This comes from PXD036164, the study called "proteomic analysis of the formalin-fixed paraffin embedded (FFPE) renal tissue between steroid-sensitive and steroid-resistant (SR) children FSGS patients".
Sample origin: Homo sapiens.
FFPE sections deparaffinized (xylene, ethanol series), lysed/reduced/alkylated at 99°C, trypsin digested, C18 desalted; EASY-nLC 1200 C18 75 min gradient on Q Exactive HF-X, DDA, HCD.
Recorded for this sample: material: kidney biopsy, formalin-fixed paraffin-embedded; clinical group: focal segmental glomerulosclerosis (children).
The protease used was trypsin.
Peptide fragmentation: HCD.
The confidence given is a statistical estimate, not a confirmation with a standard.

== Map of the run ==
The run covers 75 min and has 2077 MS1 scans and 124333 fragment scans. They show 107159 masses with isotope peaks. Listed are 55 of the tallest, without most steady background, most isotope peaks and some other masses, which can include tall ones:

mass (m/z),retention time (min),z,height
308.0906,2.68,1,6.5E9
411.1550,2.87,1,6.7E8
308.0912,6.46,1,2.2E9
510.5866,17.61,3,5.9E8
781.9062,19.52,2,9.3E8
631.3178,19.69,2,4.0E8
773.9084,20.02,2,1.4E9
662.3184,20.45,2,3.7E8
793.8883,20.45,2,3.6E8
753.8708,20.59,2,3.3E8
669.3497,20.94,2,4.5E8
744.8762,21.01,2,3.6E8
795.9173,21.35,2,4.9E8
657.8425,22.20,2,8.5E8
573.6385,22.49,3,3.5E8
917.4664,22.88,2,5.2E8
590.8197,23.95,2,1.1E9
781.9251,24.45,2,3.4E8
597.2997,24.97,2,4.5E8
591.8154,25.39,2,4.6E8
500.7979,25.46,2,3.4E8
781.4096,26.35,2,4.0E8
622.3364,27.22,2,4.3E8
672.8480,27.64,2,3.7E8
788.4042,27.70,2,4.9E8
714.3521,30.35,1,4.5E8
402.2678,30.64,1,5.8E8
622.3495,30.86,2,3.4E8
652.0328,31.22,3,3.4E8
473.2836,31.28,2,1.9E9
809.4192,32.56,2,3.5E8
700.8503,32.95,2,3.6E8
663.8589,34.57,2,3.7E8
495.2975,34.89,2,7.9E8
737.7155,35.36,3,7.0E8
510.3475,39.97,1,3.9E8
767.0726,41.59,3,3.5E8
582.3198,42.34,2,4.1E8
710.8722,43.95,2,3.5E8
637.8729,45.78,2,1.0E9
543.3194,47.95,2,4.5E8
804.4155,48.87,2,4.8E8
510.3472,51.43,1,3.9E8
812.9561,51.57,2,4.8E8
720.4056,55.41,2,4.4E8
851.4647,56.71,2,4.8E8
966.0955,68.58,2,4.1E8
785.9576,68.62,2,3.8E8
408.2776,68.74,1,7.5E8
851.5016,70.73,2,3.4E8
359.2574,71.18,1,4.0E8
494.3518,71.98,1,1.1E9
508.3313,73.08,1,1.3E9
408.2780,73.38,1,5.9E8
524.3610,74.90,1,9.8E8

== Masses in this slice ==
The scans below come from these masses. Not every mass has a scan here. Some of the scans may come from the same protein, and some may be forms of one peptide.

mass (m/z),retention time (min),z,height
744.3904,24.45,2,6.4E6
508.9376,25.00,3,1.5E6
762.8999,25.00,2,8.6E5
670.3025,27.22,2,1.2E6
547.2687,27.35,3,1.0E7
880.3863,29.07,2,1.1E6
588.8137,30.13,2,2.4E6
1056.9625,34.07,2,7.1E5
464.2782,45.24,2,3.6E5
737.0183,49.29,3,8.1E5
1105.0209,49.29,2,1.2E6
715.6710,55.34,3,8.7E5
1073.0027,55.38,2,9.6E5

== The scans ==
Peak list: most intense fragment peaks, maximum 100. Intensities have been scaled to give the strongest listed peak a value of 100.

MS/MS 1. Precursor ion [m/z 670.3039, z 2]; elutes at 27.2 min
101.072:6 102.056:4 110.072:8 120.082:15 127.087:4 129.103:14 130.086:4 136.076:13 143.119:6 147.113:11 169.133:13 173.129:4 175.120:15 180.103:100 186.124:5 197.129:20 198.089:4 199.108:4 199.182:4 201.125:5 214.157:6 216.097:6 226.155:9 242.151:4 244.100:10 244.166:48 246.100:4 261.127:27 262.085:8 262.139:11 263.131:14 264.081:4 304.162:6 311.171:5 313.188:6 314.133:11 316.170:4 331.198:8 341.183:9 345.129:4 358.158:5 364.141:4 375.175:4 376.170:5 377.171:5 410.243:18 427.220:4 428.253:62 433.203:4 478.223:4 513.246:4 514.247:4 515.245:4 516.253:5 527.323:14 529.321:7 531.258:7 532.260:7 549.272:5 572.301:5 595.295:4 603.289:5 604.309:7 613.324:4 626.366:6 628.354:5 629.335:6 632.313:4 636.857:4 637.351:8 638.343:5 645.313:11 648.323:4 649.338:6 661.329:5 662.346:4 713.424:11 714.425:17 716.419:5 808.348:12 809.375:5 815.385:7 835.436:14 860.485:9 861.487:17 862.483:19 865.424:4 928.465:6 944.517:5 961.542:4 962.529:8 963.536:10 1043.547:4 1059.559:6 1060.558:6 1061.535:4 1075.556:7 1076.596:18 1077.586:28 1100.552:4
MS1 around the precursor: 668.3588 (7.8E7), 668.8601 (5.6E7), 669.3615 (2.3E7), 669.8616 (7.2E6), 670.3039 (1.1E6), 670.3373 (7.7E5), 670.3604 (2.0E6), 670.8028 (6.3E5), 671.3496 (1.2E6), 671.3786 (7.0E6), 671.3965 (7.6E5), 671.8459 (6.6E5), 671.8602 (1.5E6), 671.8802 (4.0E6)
Fragment ions: -
Assignment: unidentified

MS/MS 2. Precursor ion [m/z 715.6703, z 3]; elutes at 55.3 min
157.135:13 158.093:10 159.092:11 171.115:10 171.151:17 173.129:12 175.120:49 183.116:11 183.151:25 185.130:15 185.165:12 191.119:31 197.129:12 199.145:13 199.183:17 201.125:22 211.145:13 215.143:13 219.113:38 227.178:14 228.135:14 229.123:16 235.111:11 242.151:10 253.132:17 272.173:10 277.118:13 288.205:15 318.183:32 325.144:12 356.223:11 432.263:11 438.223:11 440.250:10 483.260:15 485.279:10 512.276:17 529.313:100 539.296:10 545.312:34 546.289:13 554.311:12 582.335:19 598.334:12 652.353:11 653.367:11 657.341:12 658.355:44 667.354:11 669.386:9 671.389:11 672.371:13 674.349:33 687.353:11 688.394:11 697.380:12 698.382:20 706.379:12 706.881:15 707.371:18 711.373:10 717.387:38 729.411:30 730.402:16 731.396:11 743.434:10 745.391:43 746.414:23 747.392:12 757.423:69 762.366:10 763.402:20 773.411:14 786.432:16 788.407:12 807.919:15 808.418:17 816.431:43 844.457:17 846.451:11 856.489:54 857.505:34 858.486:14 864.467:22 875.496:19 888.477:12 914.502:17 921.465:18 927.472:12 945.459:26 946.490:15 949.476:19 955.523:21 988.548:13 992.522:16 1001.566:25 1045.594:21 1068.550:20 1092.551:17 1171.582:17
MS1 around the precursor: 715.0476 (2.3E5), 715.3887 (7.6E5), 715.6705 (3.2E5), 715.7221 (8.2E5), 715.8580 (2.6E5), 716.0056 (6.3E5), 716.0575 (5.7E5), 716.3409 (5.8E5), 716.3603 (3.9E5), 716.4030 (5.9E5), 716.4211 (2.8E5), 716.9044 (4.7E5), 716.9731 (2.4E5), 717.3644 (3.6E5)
Fragment ions:
175.120 → y1 +R
288.205 → y2 +L
545.312 → y4 +EQ
674.349 → y5 +E
745.391 → y6 +A
816.431 → y7 +A
945.459 → y8 +E
1092.551 → y9 +F
158.093 → y1-NH3
927.472 → y8-H2O
Assignment: EDFELQGYAFEAAEEQLR [high, 90%]
Source protein: Beta-ureidopropionase (UPB1, Q9UBR1)
Further peaks fit a co-eluting peptide: ILELNQEDFSVVVEPGVTR (3+, m/z 715.39): b2 227.178, b3 356.223, y4 432.263, y5 529.313, y6 658.355, y7 757.423

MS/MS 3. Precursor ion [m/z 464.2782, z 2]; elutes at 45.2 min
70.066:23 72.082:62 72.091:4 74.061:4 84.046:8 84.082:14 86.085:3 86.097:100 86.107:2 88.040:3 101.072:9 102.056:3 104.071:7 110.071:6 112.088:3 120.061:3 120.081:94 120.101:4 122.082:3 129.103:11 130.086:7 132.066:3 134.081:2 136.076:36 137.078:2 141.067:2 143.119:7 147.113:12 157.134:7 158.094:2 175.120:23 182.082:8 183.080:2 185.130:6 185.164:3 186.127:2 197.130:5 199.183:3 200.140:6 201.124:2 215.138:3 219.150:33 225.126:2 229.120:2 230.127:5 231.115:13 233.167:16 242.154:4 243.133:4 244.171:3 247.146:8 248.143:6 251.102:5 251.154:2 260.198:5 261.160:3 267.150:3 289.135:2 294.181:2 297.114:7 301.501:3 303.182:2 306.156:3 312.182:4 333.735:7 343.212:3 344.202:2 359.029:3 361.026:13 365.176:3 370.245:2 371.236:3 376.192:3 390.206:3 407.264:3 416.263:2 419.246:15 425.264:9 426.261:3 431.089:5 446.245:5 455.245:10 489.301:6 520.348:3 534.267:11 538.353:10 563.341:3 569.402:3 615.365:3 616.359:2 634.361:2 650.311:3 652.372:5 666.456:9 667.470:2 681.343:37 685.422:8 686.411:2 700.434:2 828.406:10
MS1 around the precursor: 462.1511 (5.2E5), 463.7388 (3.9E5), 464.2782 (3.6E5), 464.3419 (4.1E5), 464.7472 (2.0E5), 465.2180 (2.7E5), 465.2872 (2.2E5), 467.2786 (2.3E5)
Fragment ions:
175.120 → y1 +R
312.182 → y2 +H
425.264 → y3 +L
538.353 → y4 +L
685.422 → y5 +F
343.212 → y5²⁺
243.133 → b2 +[Formyl]-TI
390.206 → b3 +F
616.359 → b5 +LL
158.094 → y1-NH3
261.160 → y4-NH3²⁺
225.126 → b2-H2O
102.056 → a1
215.138 → a2
74.061 → imm T
86.097 → imm L/I
110.071 → imm H
112.088 → imm R-NH3
120.081 → imm F
Assignment: [Formyl]-TIFLLHR [low, 40%] or other [low, 60%]
Source protein: Translin-associated protein X (TSNAX, Q99598), if the peptide is right

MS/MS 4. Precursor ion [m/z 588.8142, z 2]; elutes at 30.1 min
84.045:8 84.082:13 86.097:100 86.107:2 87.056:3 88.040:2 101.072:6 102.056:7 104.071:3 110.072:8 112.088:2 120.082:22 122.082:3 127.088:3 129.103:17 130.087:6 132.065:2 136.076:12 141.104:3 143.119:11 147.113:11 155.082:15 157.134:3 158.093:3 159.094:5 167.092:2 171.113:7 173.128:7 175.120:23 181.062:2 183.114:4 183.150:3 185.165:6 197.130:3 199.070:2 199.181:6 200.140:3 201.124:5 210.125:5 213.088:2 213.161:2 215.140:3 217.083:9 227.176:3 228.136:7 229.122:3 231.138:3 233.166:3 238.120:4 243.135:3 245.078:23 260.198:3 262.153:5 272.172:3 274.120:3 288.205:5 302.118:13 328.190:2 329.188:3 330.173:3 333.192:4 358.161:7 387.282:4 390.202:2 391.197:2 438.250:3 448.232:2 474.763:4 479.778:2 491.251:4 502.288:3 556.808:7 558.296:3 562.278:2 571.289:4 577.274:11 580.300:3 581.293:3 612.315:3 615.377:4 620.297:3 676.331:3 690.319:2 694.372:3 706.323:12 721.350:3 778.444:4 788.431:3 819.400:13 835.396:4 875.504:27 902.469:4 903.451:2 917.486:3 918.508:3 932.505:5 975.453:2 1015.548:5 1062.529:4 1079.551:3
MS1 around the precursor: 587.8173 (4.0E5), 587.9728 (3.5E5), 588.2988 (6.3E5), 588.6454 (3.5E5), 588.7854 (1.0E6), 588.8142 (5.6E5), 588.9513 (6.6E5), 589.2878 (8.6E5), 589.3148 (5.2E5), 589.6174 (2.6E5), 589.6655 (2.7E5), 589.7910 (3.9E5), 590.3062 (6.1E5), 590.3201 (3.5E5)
Fragment ions: -
Assignment: unidentified

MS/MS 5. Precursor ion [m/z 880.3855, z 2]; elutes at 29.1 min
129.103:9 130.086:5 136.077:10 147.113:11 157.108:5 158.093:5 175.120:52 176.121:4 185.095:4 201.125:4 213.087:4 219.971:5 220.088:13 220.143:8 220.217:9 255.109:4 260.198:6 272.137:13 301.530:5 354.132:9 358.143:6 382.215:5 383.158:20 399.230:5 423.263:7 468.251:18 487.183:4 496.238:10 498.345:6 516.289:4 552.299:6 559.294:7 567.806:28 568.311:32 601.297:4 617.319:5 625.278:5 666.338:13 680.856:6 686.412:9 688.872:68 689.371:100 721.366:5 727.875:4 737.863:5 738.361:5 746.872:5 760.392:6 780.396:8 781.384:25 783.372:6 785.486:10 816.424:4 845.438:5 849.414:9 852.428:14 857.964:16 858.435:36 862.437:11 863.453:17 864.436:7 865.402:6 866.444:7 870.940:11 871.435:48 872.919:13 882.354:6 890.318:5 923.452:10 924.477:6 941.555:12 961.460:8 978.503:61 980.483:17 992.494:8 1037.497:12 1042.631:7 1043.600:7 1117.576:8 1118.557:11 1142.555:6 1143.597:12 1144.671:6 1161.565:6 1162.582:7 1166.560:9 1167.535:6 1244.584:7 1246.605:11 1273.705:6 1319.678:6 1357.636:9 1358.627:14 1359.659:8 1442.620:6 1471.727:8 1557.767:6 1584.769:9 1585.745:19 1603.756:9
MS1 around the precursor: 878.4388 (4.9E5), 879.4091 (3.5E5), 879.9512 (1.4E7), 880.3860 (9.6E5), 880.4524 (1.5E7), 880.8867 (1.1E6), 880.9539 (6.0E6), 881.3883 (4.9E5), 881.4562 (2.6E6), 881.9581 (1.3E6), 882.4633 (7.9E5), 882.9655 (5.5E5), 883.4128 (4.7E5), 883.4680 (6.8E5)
Fragment ions:
147.113 → y1 +K
260.198 → y2 +L
423.263 → y3 +Y
552.299 → y4 +E
666.338 → y5 +N
852.428 → y6 +W
923.452 → y7 +A
1037.497 → y8 +N
1166.560 → y9 +E
1442.620 → y11 +EM[Oxidation]
129.103 → y1-H2O
130.086 → y1-NH3
890.318 → b8-H2O
136.077 → imm Y
Assignment: ESTEM[Oxidation]ENAWNEYLK [high, 90%]
Source protein: Pleckstrin homology domain-containing family A member 7 (PLEKHA7, Q6IQ23)

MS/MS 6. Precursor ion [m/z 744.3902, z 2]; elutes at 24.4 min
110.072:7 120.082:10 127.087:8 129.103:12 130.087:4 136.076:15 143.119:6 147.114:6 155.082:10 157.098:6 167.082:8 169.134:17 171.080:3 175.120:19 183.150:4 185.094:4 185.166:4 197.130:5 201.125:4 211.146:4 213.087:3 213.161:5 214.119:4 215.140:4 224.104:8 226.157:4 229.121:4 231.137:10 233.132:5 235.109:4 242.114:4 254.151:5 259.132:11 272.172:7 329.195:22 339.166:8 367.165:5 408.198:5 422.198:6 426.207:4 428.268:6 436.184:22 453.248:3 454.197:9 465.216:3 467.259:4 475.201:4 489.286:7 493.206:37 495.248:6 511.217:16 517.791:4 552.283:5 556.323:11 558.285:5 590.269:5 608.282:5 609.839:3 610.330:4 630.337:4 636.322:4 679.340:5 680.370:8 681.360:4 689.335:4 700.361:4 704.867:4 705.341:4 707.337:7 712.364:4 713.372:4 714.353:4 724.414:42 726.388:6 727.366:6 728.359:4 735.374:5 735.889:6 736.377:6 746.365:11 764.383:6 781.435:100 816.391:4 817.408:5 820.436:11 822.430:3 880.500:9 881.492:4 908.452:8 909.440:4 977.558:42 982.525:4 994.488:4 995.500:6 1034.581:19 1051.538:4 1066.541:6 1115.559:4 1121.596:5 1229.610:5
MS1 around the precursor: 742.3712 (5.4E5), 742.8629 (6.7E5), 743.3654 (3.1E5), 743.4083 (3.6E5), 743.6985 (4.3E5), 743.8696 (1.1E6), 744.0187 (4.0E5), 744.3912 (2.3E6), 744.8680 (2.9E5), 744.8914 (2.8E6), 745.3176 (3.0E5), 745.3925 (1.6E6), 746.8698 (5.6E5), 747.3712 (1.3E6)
Fragment ions:
147.114 → y1 +K
977.558 → y8
489.286 → y8²⁺
1034.581 → y9 +G
454.197 → b3 +RC[Carbamidomethyl]H
511.217 → b4 +G
820.436 → b7 +LVP
467.259 → b8²⁺ +L
517.791 → b9²⁺ +T
129.103 → y1-H2O
130.087 → y1-NH3
436.184 → b3-H2O
493.206 → b4-H2O
426.207 → a3
735.374 → precursor-H2O²⁺
735.889 → precursor-NH3²⁺
110.072 → imm H
Assignment: RC[Carbamidomethyl]HGLVPLTC[Trioxidation]RK [moderate, 80%] or other [very low, 20%]
Source protein: Protein kinase C zeta type (PRKCZ, Q05513), if the peptide is right

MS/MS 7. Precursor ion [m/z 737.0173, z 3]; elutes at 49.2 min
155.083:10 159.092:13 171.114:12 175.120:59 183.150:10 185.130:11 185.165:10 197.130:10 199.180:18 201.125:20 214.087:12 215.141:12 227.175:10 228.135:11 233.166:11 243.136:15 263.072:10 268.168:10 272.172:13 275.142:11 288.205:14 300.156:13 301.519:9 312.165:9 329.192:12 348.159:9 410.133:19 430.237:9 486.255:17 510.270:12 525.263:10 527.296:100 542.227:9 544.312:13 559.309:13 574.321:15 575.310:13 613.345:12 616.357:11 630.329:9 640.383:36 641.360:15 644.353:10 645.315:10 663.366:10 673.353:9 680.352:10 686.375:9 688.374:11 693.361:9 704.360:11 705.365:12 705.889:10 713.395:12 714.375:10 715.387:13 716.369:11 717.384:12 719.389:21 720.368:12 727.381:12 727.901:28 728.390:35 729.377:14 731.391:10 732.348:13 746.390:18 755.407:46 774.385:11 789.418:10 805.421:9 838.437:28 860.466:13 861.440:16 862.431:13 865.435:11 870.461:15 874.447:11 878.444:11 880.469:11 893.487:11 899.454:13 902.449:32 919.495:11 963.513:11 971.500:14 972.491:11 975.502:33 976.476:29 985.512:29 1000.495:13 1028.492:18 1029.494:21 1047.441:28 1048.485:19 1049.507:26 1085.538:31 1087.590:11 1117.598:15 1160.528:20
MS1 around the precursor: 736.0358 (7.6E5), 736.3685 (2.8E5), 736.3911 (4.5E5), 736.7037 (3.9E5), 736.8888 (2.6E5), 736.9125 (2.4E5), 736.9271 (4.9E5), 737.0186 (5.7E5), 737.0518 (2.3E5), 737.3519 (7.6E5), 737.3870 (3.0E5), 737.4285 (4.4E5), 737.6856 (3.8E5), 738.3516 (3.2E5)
Fragment ions:
175.120 → y1 +R
272.172 → y2 +P
329.192 → y3 +G
430.237 → y4 +T
527.296 → y5 +P
640.383 → y6 +L
755.407 → y7 +D
902.449 → y8 +M[Oxidation]
1049.507 → y9 +F
525.263 → y9²⁺
348.159 → b3 +SPY
1047.441 → b10
1160.528 → b11 +L
312.165 → y3-NH3
510.270 → y5-NH3
985.512 → y9-CH4SO
300.156 → int(DAL)
Assignment: SPYSPAEEDALFM[Oxidation]DLPTGPR [very high, 99%]
Source protein: Pleckstrin homology domain-containing family A member 7 (PLEKHA7, Q6IQ23)

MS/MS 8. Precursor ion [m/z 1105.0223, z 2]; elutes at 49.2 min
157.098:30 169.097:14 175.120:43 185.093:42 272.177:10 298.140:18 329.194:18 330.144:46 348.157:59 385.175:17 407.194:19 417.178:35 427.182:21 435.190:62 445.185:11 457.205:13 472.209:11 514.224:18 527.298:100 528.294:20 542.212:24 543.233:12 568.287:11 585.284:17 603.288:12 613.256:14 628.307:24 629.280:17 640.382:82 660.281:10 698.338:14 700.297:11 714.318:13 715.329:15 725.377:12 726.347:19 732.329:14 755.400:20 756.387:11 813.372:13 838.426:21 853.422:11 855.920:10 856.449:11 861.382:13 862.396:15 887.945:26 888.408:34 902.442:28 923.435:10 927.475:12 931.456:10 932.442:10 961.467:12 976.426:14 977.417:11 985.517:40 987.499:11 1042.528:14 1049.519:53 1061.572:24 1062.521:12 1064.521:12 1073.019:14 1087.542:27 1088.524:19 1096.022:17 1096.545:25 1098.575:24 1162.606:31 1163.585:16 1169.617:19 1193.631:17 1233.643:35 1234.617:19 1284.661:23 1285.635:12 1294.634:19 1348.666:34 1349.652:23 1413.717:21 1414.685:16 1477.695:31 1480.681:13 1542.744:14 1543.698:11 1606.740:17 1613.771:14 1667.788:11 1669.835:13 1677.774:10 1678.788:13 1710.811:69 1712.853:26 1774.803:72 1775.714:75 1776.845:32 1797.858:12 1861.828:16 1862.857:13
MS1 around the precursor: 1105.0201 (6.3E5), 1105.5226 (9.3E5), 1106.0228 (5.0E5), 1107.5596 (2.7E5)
Same neutral mass as scan 7, at another charge and at about the same time. The peaks in common include that scan's y1, y2, y3, y5, y6, y7, y8 and y9.
Fragment ions:
175.120 → y1 +R
272.177 → y2 +P
329.194 → y3 +G
527.298 → y5 +PT
640.382 → y6 +L
755.400 → y7 +D
902.442 → y8 +M[Oxidation]
1049.519 → y9 +F
1162.606 → y10 +L
1233.643 → y11 +A
1348.666 → y12 +D
1477.695 → y13 +E
1606.740 → y14 +E
1677.774 → y15 +A
1774.803 → y16 +P
1861.828 → y17 +S
931.456 → y17²⁺
185.093 → b2 +SP
348.157 → b3 +Y
435.190 → b4 +S
603.288 → b6 +PA
732.329 → b7 +E
861.382 → b8 +E
985.517 → y9-CH4SO
1284.661 → y12-CH4SO
1413.717 → y13-CH4SO
1542.744 → y14-CH4SO
330.144 → b3-H2O
417.178 → b4-H2O
514.224 → b5-H2O
714.318 → b7-H2O
1862.857 → b17-H2O
157.098 → a2
407.194 → a4
1073.019 → precursor-CH4SO²⁺
1096.022 → precursor-H2O²⁺
169.097 → int(PA)
298.140 → int(PAE)
385.175 → int(SPAE)
427.182 → int(PAEE)
542.212 → int(PAEED)
1678.788 → y15 M+1
Assignment: SPYSPAEEDALFM[Oxidation]DLPTGPR [very high, 99%]
Source protein: Pleckstrin homology domain-containing family A member 7 (PLEKHA7, Q6IQ23)

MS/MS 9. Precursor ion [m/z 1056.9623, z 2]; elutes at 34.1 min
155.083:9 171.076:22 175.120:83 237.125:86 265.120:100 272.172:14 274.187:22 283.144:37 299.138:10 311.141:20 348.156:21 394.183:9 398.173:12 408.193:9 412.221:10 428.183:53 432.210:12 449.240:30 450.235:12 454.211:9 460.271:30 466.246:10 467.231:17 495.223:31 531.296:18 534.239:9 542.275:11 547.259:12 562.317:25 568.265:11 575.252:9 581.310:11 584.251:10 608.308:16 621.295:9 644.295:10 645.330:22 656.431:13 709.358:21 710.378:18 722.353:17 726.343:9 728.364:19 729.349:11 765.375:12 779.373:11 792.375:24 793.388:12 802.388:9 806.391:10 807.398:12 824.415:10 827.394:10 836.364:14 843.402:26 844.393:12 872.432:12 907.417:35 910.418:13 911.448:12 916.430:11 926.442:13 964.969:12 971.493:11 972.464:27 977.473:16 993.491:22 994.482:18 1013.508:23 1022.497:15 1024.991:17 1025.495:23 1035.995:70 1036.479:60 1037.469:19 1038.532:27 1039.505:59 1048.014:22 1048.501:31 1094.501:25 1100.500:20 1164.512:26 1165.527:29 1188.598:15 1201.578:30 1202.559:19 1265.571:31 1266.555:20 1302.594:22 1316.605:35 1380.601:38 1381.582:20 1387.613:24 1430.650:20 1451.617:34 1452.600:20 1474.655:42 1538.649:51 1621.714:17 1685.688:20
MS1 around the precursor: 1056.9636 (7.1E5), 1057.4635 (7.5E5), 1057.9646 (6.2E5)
Fragment ions:
175.120 → y1 +R
274.187 → y2 +V
460.271 → y3 +W
531.296 → y4 +A
792.375 → y6 +M[Oxidation]N
907.417 → y7 +D
1164.512 → y9 +QE
1265.571 → y10 +T
1380.601 → y11 +D
1451.617 → y12 +A
1538.649 → y13 +S
265.120 → b2 +TY
428.183 → b3 +Y
575.252 → b4 +F
1474.655 → y13-CH4SO
237.125 → a2
547.259 → a4
398.173 → int(YFS)
Assignment: TYYFSADTQEDM[Oxidation]NAWVR [very high, 99%]
Source protein: Pleckstrin homology domain-containing family A member 7 (PLEKHA7, Q6IQ23)

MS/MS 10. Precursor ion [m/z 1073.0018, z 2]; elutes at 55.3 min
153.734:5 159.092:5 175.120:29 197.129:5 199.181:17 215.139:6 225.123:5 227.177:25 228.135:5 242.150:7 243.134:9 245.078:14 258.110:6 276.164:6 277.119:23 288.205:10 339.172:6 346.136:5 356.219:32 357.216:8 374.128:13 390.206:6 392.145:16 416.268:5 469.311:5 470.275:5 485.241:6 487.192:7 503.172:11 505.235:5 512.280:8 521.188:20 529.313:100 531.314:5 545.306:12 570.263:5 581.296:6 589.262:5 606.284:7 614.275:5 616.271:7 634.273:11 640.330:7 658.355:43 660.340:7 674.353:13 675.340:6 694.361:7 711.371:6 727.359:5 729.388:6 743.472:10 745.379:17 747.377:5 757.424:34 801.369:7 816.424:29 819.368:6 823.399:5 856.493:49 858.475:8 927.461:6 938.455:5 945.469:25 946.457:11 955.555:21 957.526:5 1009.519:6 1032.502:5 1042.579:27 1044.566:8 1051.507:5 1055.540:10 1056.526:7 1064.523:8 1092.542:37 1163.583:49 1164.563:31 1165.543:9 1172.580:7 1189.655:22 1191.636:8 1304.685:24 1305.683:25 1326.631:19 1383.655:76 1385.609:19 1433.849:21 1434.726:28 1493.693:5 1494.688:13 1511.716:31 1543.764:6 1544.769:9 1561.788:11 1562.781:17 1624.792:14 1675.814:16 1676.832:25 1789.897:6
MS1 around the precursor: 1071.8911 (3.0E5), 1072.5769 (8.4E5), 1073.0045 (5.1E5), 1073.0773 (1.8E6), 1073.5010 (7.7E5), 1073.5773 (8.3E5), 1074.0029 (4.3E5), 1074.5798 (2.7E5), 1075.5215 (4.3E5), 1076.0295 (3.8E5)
Same neutral mass as scan 2, in a different charge state and at about the same time. Recurring here: that scan's y1, y2, y4, y5, y6, y7, y8 and y9.
Fragment ions:
175.120 → y1 +R
288.205 → y2 +L
416.268 → y3 +Q
545.306 → y4 +E
674.353 → y5 +E
745.379 → y6 +A
816.424 → y7 +A
945.469 → y8 +E
1092.542 → y9 +F
1163.583 → y10 +A
1326.631 → y11 +Y
1383.655 → y12 +G
1511.716 → y13 +Q
1624.792 → y14 +L
245.078 → b2 +ED
392.145 → b3 +F
521.188 → b4 +E
634.273 → b5 +L
819.368 → b7 +QG
927.461 → y8-H2O
1493.693 → y13-H2O
1494.688 → y13-NH3
374.128 → b3-H2O
503.172 → b4-H2O
616.271 → b5-H2O
606.284 → a5
390.206 → int(FEL)
505.235 → int(DFEL)
Assignment: EDFELQGYAFEAAEEQLR [very high, 99%]
Source protein: Beta-ureidopropionase (UPB1, Q9UBR1)
Further peaks fit a co-eluting peptide: ILELNQEDFSVVVEPGVTR (2+, m/z 1072.58): b2 227.177, b3 356.219, y5 529.313, y6 658.355, y7 757.424, y8 856.493, y9 955.555, y11 1189.655, y12 1304.685, y14 1561.788

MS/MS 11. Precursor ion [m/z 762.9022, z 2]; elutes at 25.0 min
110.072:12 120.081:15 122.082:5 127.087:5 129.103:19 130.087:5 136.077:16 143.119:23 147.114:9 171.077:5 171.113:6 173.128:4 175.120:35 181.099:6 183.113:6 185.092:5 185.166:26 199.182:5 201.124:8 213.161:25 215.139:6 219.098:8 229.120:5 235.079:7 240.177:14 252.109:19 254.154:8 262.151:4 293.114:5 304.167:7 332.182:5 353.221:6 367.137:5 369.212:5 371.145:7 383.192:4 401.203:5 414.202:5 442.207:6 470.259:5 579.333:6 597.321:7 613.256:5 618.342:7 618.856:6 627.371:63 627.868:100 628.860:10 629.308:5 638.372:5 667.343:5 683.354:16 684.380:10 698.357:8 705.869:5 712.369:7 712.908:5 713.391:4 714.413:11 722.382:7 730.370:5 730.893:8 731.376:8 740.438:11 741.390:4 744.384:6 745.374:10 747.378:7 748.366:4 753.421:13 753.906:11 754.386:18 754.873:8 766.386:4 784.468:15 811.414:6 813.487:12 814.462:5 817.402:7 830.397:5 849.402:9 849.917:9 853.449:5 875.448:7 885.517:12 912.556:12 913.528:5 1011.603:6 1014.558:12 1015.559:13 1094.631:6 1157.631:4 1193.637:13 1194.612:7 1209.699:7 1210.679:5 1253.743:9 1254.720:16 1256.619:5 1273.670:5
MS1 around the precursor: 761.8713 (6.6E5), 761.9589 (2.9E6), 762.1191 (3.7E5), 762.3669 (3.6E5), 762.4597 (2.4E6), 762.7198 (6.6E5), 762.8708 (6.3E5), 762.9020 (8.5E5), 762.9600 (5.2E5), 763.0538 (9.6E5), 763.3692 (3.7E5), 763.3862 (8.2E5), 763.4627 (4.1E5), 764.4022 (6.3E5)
Fragment ions:
175.120 → y1 +R
304.167 → y2 +E
627.371 → y5 +PIL
714.413 → y6 +S
813.487 → y7 +V
912.556 → y8 +V
1011.603 → y9 +V
1273.670 → y11 +DM[Oxidation]
705.869 → y12²⁺ +H
252.109 → b2 +NH
367.137 → b3 +D
235.079 → b2-NH3
747.378 → b7-CH4SO
1157.631 → b11-CH4SO
730.893 → precursor-CH4SO²⁺
754.386 → precursor-NH3²⁺
110.072 → imm H
Assignment: NHDM[Oxidation]VVVSPILER [very high, 99%]
Source protein: Beta-ureidopropionase (UPB1, Q9UBR1)

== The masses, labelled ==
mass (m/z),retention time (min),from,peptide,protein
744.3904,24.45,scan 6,RC[Carbamidomethyl]HGLVPLTC[Trioxidation]RK (uncertain),"PRKCZ, if the peptide is right"
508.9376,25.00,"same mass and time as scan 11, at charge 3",NHDM[Oxidation]VVVSPILER,UPB1
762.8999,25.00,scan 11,NHDM[Oxidation]VVVSPILER,UPB1
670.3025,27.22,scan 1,unassigned,-
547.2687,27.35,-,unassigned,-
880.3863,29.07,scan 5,ESTEM[Oxidation]ENAWNEYLK,PLEKHA7
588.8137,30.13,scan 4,unassigned,-
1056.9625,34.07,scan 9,TYYFSADTQEDM[Oxidation]NAWVR,PLEKHA7
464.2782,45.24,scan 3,[Formyl]-TIFLLHR (only a guess),"TSNAX, if the peptide is right"
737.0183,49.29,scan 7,SPYSPAEEDALFM[Oxidation]DLPTGPR,PLEKHA7
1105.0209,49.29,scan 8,SPYSPAEEDALFM[Oxidation]DLPTGPR,PLEKHA7
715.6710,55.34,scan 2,EDFELQGYAFEAAEEQLR,UPB1
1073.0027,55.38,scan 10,EDFELQGYAFEAAEEQLR,UPB1

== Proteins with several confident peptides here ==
- Scans 2, 10 and 11: 2 peptides of Beta-ureidopropionase (UPB1, Q9UBR1). These scans cover residues 50-67 and 157-169 of its 384 residues.
- Scans 5, 7, 8 and 9: 3 peptides of Pleckstrin homology domain-containing family A member 7 (PLEKHA7, Q6IQ23). These scans cover residues 259-275, 363-382 and 767-780 of its 1121 residues.